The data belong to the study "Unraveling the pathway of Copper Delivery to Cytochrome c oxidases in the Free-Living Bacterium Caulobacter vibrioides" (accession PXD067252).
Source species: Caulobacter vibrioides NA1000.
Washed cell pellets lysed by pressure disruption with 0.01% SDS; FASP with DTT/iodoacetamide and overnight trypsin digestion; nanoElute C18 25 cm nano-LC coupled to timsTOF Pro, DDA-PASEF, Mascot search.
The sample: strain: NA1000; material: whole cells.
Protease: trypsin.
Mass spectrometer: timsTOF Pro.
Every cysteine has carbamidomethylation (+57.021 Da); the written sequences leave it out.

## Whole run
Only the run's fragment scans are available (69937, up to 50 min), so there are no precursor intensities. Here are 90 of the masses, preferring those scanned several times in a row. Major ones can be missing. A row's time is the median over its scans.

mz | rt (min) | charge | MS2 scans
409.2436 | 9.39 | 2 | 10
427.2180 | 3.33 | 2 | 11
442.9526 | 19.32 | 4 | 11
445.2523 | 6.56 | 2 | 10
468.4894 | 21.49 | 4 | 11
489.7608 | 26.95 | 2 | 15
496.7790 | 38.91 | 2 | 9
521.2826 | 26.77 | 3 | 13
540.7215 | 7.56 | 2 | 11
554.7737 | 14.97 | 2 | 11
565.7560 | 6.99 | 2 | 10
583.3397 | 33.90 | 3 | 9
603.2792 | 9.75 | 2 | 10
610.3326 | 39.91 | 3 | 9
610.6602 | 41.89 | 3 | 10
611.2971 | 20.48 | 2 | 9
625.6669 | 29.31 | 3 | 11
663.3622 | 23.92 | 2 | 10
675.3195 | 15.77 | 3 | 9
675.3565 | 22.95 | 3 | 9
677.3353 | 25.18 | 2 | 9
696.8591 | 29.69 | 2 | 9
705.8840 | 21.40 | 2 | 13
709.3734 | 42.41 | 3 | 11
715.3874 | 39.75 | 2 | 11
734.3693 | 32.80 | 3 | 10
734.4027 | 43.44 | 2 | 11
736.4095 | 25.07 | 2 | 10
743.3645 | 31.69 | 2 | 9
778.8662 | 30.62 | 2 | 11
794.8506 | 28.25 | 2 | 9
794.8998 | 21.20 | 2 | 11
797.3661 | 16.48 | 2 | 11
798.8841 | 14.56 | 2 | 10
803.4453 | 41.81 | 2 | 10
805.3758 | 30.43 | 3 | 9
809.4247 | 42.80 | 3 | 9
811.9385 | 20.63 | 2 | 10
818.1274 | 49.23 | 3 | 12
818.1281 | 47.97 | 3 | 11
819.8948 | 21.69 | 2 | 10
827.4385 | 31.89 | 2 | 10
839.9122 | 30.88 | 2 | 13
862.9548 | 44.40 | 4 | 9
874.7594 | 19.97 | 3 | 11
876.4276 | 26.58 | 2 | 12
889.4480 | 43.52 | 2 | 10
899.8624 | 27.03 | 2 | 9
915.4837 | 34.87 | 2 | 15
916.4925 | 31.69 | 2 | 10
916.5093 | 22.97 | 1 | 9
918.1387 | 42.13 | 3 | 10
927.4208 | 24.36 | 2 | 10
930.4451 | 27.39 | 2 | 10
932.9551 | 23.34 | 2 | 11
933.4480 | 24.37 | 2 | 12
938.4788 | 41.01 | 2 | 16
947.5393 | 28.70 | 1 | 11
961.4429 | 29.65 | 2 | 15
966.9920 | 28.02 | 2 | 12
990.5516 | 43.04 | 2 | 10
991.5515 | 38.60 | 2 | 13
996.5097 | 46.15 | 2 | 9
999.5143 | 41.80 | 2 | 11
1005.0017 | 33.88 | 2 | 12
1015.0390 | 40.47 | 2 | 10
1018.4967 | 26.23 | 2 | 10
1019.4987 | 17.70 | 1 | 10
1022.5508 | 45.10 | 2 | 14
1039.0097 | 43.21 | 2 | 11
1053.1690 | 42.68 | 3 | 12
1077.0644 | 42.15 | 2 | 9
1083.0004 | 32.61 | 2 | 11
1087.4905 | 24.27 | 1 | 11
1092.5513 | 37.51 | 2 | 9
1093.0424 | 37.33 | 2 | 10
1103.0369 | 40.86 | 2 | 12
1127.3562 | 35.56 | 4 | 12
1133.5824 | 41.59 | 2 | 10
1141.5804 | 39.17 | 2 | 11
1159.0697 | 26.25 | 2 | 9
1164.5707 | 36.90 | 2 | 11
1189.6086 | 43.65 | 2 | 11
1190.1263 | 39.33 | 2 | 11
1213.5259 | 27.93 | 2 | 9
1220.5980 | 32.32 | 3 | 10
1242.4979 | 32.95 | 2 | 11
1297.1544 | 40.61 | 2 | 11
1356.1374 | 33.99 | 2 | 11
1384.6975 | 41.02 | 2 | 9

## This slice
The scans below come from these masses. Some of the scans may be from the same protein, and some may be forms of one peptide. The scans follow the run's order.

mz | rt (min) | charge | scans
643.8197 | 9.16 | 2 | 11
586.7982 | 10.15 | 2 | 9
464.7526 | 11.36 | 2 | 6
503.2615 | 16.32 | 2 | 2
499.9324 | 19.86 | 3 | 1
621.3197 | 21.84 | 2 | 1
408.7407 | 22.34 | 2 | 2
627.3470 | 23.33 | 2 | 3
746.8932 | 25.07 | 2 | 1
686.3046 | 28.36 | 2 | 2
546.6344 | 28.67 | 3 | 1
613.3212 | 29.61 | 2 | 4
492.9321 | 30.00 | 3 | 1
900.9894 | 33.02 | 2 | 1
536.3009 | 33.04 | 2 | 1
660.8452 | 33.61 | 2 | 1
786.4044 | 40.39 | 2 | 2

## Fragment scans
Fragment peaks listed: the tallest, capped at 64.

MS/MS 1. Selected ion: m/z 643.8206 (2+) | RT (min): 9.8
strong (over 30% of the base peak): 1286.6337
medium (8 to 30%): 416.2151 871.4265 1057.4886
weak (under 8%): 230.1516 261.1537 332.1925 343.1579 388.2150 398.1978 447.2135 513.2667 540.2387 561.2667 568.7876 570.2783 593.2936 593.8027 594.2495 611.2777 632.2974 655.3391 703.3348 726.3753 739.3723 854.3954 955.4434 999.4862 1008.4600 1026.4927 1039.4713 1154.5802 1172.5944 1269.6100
Sequence: TKGEPAAANDAKN
Match probability: 99%
Protein: Sec translocon accessory complex subunit YajC (CCNA_02071, A0A0H3CB17)
Fragment assignments: b2 at 230.1516, y2 at 261.1537, y3 at 332.1925, a4 at 388.2150, b4-H2O at 398.1978, b4 at 416.2151, y4 at 447.2135, b5 at 513.2667, internal PAAAND at 540.2387, y5 at 561.2667, b12-H2O++ at 568.7876, y12++ at 593.2936, y6 at 632.2974, b7 at 655.3391, y7 at 703.3348, b8 at 726.3753, y9-NH3 at 854.3954, y9 at 871.4265, b10 at 955.4434, b11-H2O at 1008.4600, b11 at 1026.4927, y11-H2O at 1039.4713, y11 at 1057.4886, b12 at 1154.5802, p at 1286.6337

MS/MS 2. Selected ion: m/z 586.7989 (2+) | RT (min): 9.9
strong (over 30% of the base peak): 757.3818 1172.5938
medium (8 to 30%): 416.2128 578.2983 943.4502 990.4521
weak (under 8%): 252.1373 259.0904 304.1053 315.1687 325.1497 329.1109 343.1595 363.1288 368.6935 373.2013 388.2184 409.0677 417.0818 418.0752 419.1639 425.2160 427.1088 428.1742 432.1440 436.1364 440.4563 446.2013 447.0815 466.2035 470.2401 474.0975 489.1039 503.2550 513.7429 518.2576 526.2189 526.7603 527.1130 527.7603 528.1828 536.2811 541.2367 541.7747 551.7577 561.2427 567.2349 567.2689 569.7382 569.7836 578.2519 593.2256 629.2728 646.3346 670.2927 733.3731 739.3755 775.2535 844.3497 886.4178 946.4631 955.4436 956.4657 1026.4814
Against scan 1, this peptide measures about 114.04 Da lighter. The peaks in common include that scan's b4, b10 and b11. Shifted by that mass, divided by the ion's charge: scan 1's y6 to 518.2576 (y5 here), y9 to 757.3818 (y8 here), y11 to 943.4502 (y10 here), y12++ to 536.2811 (y11++ here).
Sequence: TKGEPAAANDAK
Match probability: 99%
Protein: Sec translocon accessory complex subunit YajC (CCNA_02071, A0A0H3CB17)
Fragment assignments: y3-H2O at 315.1687, a4 at 388.2184, b4 at 416.2128, internal PAAAN at 425.2160, b11++ at 513.7429, y5 at 518.2576, y11-NH3++ at 527.7603, y11++ at 536.2811, b6-NH3 at 567.2689, y8-H2O at 739.3755, y8 at 757.3818, y9 at 886.4178, y10 at 943.4502, b10 at 955.4436, b11 at 1026.4814, p at 1172.5938

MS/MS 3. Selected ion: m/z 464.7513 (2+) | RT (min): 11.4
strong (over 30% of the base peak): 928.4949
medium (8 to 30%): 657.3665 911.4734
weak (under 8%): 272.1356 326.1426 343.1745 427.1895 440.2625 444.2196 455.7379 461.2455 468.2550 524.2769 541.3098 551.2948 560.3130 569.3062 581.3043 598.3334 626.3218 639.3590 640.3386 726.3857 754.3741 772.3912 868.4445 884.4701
Sequence: RDPVTGQR
Match probability: 99%
Protein: PKHD-type hydroxylase CC_0027 (CC_0027, Q9AC39)
Fragment assignments: b2 at 272.1356, y3-NH3 at 343.1745, a4 at 440.2625, y4-NH3 at 444.2196, y4 at 461.2455, b4 at 468.2550, a5 at 541.3098, b5-H2O at 551.2948, y5 at 560.3130, b5 at 569.3062, a6 at 598.3334, b6 at 626.3218, y6-H2O at 639.3590, y6-NH3 at 640.3386, y6 at 657.3665, a7 at 726.3857, b7 at 754.3741, y7 at 772.3912, p at 928.4949

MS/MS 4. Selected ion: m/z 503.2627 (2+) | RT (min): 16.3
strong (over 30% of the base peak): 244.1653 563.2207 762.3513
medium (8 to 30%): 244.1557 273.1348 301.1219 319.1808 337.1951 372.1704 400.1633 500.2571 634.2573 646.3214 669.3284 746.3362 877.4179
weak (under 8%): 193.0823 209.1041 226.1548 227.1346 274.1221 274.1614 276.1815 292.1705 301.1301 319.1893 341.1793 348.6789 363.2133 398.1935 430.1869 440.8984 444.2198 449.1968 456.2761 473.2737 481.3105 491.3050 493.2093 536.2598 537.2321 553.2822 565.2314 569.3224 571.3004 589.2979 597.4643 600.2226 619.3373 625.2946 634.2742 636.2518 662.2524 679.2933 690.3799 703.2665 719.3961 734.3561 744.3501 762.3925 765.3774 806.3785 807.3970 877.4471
Sequence: KAHYFDPK
Match probability: 99%
Protein: RNA polymerase sigma factor (CCNA_00685, A0A0H3C7K2)
Fragment assignments: y2-H2O at 226.1548, y2-NH3 at 227.1346, y2 at 244.1653, b3-H2O at 319.1893, b3 at 337.1951, y3-H2O at 341.1793, b4 at 500.2571, internal HYFD at 563.2207, y5 at 669.3284, a6 at 734.3561, b6-H2O at 744.3501, b6 at 762.3513, y6 at 806.3785, y7 at 877.4179

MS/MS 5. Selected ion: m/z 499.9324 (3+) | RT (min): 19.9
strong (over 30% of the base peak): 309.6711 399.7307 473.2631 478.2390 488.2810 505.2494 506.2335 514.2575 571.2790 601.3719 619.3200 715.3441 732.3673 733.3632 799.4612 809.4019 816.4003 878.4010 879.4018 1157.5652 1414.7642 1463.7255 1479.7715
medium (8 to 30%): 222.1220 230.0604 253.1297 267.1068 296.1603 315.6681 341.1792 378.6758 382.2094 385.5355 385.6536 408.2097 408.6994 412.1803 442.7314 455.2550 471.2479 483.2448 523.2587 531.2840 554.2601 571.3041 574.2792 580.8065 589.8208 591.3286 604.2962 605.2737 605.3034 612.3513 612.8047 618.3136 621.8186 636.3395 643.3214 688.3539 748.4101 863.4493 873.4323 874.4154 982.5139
Sequence: QKEHLNM[Oxidation]LNNLK
Match probability: 90%
Protein: Sec translocon accessory complex subunit YajC (CCNA_02071, A0A0H3CB17)
Fragment assignments: b4-H2O++ at 253.1297, b5-H2O++ at 309.6711, y4-NH3 at 471.2479, y4 at 488.2810, b4-H2O at 505.2494, b4-NH3 at 506.2335, b4 at 523.2587, b9-NH3++ at 554.2601, y5 at 601.3719, y10-NH3++ at 612.8047, b5-NH3 at 619.3200, b5 at 636.3395, b6-H2O at 732.3673, b6-NH3 at 733.3632, y6 at 748.4101, b7-H2O at 879.4018

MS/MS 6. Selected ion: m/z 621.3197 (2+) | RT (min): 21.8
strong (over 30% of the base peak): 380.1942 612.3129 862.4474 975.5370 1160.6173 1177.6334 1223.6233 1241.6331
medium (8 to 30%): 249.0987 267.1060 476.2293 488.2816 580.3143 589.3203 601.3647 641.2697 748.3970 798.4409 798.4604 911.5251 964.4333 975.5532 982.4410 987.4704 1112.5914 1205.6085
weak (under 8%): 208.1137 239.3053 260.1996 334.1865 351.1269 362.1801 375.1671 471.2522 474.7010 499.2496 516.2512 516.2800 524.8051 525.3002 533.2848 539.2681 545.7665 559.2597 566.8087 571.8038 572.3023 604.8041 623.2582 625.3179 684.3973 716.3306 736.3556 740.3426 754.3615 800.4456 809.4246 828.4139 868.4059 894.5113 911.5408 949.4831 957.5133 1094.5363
Against scan 5, the neutral mass is about 256.15 Da lighter. The peaks in common include that scan's y4, y5 and y6. Shifted by that mass: that scan's b4 to 267.1060 (b2 here), b5 to 380.1942 (b3 here).
Sequence: EHLNM[Oxidation]LNNLK
Match probability: 99%
Protein: Sec translocon accessory complex subunit YajC (CCNA_02071, A0A0H3CB17)
Fragment assignments: b2-H2O at 249.0987, y2 at 260.1996, b2 at 267.1060, b3-H2O at 362.1801, b3 at 380.1942, y4-NH3 at 471.2522, b4-H2O at 476.2293, y4 at 488.2816, b9-H2O++ at 539.2681, p-CH4SO++ at 589.3203, y5 at 601.3647, p-H2O++ at 612.3129, b5-H2O at 623.2582, b5 at 641.2697, b6-H2O at 736.3556, y6 at 748.3970, b6 at 754.3615, y7 at 862.4474, b7 at 868.4059, b8-H2O at 964.4333, y8 at 975.5370, b8 at 982.4410, y9 at 1112.5914, p at 1241.6331

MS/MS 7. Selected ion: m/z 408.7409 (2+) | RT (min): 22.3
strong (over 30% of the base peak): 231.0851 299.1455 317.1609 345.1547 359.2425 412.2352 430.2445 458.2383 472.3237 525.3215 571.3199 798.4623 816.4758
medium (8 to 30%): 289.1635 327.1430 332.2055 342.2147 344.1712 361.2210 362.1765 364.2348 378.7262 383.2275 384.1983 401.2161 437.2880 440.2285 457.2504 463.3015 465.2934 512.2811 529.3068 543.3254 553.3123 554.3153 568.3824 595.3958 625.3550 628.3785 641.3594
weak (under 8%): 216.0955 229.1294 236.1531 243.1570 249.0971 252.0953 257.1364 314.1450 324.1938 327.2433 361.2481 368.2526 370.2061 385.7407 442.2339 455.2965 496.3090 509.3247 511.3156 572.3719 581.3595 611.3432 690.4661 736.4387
Sequence: WTGLLAR
Match probability: 70%
Protein: Glutathione S-transferase (CCNA_02569, A0A0H3CA44), if the peptide is right
Fragment assignments: y2-NH3 at 229.1294, a3 at 317.1609, b3-H2O at 327.1430, y3-NH3 at 342.2147, b3 at 345.1547, y3 at 359.2425, a4 at 430.2445, b4-H2O at 440.2285, y4-NH3 at 455.2965, b4 at 458.2383, y4 at 472.3237, a5 at 543.3254, b5-H2O at 553.3123, b5 at 571.3199, p at 816.4758

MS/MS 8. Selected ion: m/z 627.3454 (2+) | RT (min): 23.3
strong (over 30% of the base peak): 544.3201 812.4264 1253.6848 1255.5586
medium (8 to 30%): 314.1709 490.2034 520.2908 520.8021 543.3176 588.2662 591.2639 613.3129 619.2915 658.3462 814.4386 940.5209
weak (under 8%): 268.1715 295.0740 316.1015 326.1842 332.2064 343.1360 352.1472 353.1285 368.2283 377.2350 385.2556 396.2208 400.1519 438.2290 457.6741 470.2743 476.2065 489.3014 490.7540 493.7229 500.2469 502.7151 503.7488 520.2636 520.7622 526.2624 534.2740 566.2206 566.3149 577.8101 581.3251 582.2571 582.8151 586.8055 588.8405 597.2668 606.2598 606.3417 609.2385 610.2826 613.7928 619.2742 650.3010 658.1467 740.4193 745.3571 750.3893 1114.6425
Sequence: none found

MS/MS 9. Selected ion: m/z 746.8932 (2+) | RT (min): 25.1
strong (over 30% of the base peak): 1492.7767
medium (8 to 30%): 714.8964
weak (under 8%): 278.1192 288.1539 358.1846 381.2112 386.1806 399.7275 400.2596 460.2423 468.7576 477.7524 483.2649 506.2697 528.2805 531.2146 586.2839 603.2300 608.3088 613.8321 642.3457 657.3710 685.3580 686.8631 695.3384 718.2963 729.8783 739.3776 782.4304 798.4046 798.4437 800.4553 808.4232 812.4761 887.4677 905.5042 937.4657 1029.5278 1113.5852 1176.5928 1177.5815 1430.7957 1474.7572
Sequence: RNDTVVLSSGM[Oxidation]IGK
Match probability: 90%
Protein: Sec translocon accessory complex subunit YajC (CCNA_02071, A0A0H3CB17)
Fragment assignments: a3 at 358.1846, b3 at 386.1806, b7++ at 399.7275, b9-H2O++ at 477.7524, b10-H2O++ at 506.2697, b5 at 586.2839, y6 at 608.3088, a6 at 657.3710, b6 at 685.3580, y7 at 695.3384, p-CH4SO++ at 714.8964, b7 at 798.4437, y8 at 808.4232, b10 at 1029.5278, p at 1492.7767

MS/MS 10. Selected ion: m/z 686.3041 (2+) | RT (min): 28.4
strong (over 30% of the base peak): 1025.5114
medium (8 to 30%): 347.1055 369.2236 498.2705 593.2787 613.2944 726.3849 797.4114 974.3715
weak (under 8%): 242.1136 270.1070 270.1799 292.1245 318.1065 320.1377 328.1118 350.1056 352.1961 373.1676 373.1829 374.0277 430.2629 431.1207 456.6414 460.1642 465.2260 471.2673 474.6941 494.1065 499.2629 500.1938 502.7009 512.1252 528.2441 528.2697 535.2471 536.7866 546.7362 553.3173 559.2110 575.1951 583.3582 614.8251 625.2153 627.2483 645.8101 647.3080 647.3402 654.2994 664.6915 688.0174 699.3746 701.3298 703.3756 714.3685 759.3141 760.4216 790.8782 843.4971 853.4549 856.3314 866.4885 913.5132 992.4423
Sequence: GECPMALDEPPR
Match probability: 99%
Protein: Glutathione S-transferase (CCNA_02569, A0A0H3CA44)
Fragment assignments: b3 at 347.1055, y3-NH3 at 352.1961, y3 at 369.2236, y4 at 498.2705, b5 at 575.1951, y10++ at 593.2787, y5 at 613.2944, y6 at 726.3849, b7 at 759.3141, y7 at 797.4114, b8-H2O at 856.3314, y9 at 1025.5114

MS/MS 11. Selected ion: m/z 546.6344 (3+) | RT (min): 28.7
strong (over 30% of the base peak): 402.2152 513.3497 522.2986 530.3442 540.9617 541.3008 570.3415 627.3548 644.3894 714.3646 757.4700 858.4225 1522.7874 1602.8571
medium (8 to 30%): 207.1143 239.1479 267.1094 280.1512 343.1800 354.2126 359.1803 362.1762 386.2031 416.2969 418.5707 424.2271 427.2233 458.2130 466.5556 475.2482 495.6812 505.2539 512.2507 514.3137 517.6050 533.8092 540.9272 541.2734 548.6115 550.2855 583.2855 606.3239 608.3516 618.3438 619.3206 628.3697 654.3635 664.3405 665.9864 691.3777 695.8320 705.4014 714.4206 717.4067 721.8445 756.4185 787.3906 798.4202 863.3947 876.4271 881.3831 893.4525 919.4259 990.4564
Sequence: QKEHLNMLNNLKR
Match probability: 99%
Protein: Sec translocon accessory complex subunit YajC (CCNA_02071, A0A0H3CB17)
Fragment assignments: b2-H2O at 239.1479, b3 at 386.2031, y3 at 416.2969, b4-H2O at 505.2539, y4 at 530.3442, p-NH3+++ at 540.9617, b5-H2O at 618.3438, b5-NH3 at 619.3206, y5-NH3 at 627.3548, y5 at 644.3894, y11++ at 691.3777, y6 at 757.4700

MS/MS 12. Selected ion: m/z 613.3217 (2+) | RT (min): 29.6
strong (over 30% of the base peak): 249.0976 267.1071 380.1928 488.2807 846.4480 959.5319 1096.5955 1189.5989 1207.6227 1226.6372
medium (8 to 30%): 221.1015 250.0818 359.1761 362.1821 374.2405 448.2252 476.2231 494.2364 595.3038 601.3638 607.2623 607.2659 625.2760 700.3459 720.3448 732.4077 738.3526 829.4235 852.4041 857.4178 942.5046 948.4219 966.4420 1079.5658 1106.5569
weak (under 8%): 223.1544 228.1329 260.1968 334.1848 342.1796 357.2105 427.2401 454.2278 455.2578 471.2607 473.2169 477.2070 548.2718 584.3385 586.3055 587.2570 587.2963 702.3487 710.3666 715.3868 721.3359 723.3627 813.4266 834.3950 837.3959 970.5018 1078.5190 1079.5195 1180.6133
Compared with scan 6, this peptide measures about 16.00 Da lighter. Shared peaks include scan 6's b2, b3, y2, y4 and y5. Shifted by that mass: scan 6's b5 to 625.2760, b6 to 738.3526, b7 to 852.4041, b8 to 966.4420, y6 to 732.4077.
Sequence: EHLNMLNNLK
Match probability: 99%
Protein: Sec translocon accessory complex subunit YajC (CCNA_02071, A0A0H3CB17)
Fragment assignments: internal LN at 228.1329, b2-H2O at 249.0976, y2 at 260.1968, b2 at 267.1071, internal LNN at 342.1796, y3-NH3 at 357.2105, internal LNM at 359.1761, b3-H2O at 362.1821, y3 at 374.2405, b3 at 380.1928, internal LNNL at 455.2578, y4-NH3 at 471.2607, internal NMLN at 473.2169, b4-H2O at 476.2231, b4-NH3 at 477.2070, y4 at 488.2807, b4 at 494.2364, y5-NH3 at 584.3385, y5 at 601.3638, b5-H2O at 607.2659, b5 at 625.2760, a6 at 710.3666, y6-NH3 at 715.3868, b6-H2O at 720.3448, b6-NH3 at 721.3359, y6 at 732.4077, b6 at 738.3526, y7-NH3 at 829.4235, b7-H2O at 834.3950, y7 at 846.4480, b7 at 852.4041, y8-NH3 at 942.5046, b8-H2O at 948.4219, y8 at 959.5319, b8 at 966.4420, b9 at 1079.5195, y9-NH3 at 1079.5658, y9 at 1096.5955

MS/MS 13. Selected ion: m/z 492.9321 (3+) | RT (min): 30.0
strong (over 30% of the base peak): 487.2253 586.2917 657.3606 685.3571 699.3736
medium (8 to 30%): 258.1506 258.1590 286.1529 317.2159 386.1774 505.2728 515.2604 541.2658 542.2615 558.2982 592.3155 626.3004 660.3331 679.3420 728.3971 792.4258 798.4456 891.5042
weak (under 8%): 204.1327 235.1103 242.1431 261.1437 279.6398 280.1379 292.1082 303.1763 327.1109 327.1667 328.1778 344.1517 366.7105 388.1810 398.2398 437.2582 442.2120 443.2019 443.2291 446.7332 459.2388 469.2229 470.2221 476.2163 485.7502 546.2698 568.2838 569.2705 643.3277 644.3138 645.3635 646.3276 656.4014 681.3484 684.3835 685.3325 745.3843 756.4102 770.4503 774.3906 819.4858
Compared with scan 9, this peptide measures about 16.00 Da lighter. Shared peaks include scan 9's b3, b5, b6 and b7. Shifted by that mass: that scan's y6 to 592.3155, y7 to 679.3420, y8 to 792.4258.
Sequence: RNDTVVLSSGMIGK
Match probability: 99%
Protein: Sec translocon accessory complex subunit YajC (CCNA_02071, A0A0H3CB17)
Fragment assignments: y2 at 204.1327, b4-H2O++ at 235.1103, y3 at 317.2159, b3 at 386.1774, b4-H2O at 469.2229, b4 at 487.2253, y5 at 505.2728, b10++ at 515.2604, a5 at 558.2982, b5-H2O at 568.2838, b5-NH3 at 569.2705, b5 at 586.2917, y6 at 592.3155, y7 at 679.3420, b6 at 685.3571, a7 at 770.4503, y8 at 792.4258, b7 at 798.4456, y9 at 891.5042

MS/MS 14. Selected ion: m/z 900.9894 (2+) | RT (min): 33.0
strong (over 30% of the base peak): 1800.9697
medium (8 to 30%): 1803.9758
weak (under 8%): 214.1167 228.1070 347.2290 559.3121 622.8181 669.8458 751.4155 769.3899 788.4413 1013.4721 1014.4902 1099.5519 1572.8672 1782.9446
Sequence: VEDREVGVEIATGVTVK
Match probability: 60%
Protein: Sec translocon accessory complex subunit YajC (CCNA_02071, A0A0H3CB17), if the peptide is right
Fragment assignments: y3 at 347.2290, b15-H2O++ at 769.3899, b9 at 1013.4721, y15 at 1572.8672, p at 1800.9697

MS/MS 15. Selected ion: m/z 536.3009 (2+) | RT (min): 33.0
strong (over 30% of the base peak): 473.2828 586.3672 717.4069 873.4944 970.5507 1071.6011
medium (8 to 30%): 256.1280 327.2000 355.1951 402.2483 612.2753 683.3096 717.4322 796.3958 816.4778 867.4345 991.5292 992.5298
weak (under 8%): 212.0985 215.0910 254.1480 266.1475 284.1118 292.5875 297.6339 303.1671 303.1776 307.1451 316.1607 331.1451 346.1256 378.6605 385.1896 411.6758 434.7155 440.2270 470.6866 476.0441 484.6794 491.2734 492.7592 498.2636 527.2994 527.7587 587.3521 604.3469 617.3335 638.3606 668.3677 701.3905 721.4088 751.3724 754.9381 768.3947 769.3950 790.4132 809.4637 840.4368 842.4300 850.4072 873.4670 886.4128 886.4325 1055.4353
Sequence: TPGVMLAVGAR
Match probability: 99%
Protein: DadA-related amino acid oxidase (CCNA_02414, A0A0H3C908)
Fragment assignments: internal PGV at 254.1480, b3 at 256.1280, y3 at 303.1776, a4 at 327.2000, b4 at 355.1951, internal PGVM at 385.1896, y4 at 402.2483, y5 at 473.2828, p-H2O++ at 527.2994, y6 at 586.3672, y7 at 717.4069, y8 at 816.4778, y9 at 873.4944, y10 at 970.5507, p at 1071.6011

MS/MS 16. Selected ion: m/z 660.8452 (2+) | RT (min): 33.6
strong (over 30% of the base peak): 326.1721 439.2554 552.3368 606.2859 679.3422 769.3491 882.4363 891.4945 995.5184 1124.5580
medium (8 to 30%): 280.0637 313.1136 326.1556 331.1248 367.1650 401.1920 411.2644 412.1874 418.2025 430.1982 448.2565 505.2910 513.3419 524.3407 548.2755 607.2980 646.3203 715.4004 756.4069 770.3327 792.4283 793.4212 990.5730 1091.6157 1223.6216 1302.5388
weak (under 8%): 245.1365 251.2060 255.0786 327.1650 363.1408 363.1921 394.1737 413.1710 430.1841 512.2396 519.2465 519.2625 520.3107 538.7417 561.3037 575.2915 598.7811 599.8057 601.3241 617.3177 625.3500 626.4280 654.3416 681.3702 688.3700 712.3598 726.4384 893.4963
Compared with scan 13, this peptide measures about 156.10 Da lighter. The peaks in common include that scan's y7, y8 and y9. Shifted by that mass: that scan's b4 to 331.1248 (b3 here), b5 to 430.1982 (b4 here).
Sequence: NDTVVLSSGMIGK
Match probability: 98%
Protein: Sec translocon accessory complex subunit YajC (CCNA_02071, A0A0H3CB17)
Fragment assignments: b3-H2O at 313.1136, b3 at 331.1248, b4-H2O at 412.1874, b4-NH3 at 413.1710, b4 at 430.1982, y4 at 448.2565, b5-NH3 at 512.2396, y6-NH3 at 575.2915, y7 at 679.3422, b7-NH3 at 712.3598, y8 at 792.4283, y9 at 891.4945, y10 at 990.5730, y11 at 1091.6157
Looks chimeric with: PVELLYSTGADR (2+), giving b3 at 326.1721, y4 at 418.2025, b4 at 439.2554, b5 at 552.3368, y6 at 606.2859, b6 at 715.4004, y7 at 769.3491, y8 at 882.4363, y9 at 995.5184, y10 at 1124.5580, y11 at 1223.6216

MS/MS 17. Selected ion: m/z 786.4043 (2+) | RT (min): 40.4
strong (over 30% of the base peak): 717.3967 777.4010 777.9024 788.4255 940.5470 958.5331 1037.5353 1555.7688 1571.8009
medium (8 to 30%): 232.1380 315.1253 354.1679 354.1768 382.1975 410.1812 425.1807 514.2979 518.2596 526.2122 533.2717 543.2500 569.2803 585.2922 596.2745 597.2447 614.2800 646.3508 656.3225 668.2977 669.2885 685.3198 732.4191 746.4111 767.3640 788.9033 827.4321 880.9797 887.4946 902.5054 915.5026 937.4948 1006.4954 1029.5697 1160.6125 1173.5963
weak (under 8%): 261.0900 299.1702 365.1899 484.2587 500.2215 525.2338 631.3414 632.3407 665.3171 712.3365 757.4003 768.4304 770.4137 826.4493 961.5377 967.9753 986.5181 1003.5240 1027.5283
Sequence: QGELDAAVAALTAEGR
Match probability: 99%
Protein: D-xylose 1-dehydrogenase (CCNA_01345, A0A0H3C943)
Fragment assignments: y2 at 232.1380, b3 at 315.1253, b5-H2O at 525.2338, b5-NH3 at 526.2122, y5 at 533.2717, b5 at 543.2500, b6-H2O at 596.2745, b6-NH3 at 597.2447, b6 at 614.2800, y6 at 646.3508, b7-NH3 at 668.2977, b7 at 685.3198, y7 at 717.3967, b8-NH3 at 767.3640, y8-H2O at 770.4137, p-H2O++ at 777.4010, p-NH3++ at 777.9024, y8 at 788.4255, y9 at 887.4946, y10 at 958.5331, y11 at 1029.5697, p at 1571.8009

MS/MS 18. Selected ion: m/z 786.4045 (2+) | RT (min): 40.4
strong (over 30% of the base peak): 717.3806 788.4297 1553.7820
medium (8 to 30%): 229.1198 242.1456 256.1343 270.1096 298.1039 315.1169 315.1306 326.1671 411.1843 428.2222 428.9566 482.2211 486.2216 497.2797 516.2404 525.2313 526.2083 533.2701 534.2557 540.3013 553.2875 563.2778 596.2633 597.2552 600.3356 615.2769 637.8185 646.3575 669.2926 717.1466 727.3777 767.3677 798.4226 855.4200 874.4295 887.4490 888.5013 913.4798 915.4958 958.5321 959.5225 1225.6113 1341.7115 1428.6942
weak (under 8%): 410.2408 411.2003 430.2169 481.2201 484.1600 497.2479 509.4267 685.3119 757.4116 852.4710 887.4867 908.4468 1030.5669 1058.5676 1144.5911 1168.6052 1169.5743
The same precursor as scan 17 and at about the same time. Shared peaks include that scan's b3, b7, y5, y6, y7, y8, y9 and y10.
Sequence: QGELDAAVAALTAEGR
Match probability: 99%
Protein: D-xylose 1-dehydrogenase (CCNA_01345, A0A0H3C943)
Fragment assignments: b3-NH3 at 298.1039, b3 at 315.1306, b4-NH3 at 411.1843, b4 at 428.2222, y5-NH3 at 516.2404, b5-H2O at 525.2313, b5-NH3 at 526.2083, y5 at 533.2701, b6-H2O at 596.2633, b6-NH3 at 597.2552, y6 at 646.3575, b7 at 685.3119, y7 at 717.3806, b8-NH3 at 767.3677, y8 at 788.4297, b9 at 855.4200, y9 at 887.4867, b10-H2O at 908.4468, y10 at 958.5321, y12 at 1144.5911

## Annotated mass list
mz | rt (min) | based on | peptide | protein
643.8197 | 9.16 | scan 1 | TKGEPAAANDAKN | Sec translocon accessory complex subunit YajC (A0A0H3CB17)
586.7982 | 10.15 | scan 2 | TKGEPAAANDAK | Sec translocon accessory complex subunit YajC (A0A0H3CB17)
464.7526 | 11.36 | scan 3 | RDPVTGQR | CC_0027
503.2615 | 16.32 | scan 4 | KAHYFDPK | RNA polymerase sigma factor (A0A0H3C7K2)
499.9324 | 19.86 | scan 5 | QKEHLNM[Oxidation]LNNLK | Sec translocon accessory complex subunit YajC (A0A0H3CB17)
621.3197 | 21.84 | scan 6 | EHLNM[Oxidation]LNNLK | Sec translocon accessory complex subunit YajC (A0A0H3CB17)
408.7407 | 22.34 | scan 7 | WTGLLAR (uncertain) | Glutathione S-transferase (A0A0H3CA44), if the peptide is right
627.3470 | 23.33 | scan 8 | unknown | -
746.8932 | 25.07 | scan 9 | RNDTVVLSSGM[Oxidation]IGK | Sec translocon accessory complex subunit YajC (A0A0H3CB17)
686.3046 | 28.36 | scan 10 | GECPMALDEPPR | Glutathione S-transferase (A0A0H3CA44)
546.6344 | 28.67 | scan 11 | QKEHLNMLNNLKR | Sec translocon accessory complex subunit YajC (A0A0H3CB17)
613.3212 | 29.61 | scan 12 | EHLNMLNNLK | Sec translocon accessory complex subunit YajC (A0A0H3CB17)
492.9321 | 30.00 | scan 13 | RNDTVVLSSGMIGK | Sec translocon accessory complex subunit YajC (A0A0H3CB17)
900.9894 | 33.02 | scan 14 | VEDREVGVEIATGVTVK (uncertain) | Sec translocon accessory complex subunit YajC (A0A0H3CB17), if the peptide is right
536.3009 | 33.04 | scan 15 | TPGVMLAVGAR | DadA-related amino acid oxidase (A0A0H3C908)
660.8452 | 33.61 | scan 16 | NDTVVLSSGMIGK | Sec translocon accessory complex subunit YajC (A0A0H3CB17)
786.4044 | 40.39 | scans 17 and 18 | QGELDAAVAALTAEGR | D-xylose 1-dehydrogenase (A0A0H3C943)

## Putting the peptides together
- Scans 1, 2, 5, 6, 9, 11, 12, 13 and 16: 7 peptides of Sec translocon accessory complex subunit YajC (CCNA_02071, A0A0H3CB17). These scans cover residues 35-60 and 91-103 of its 103 residues. Scan 14 may belong here too.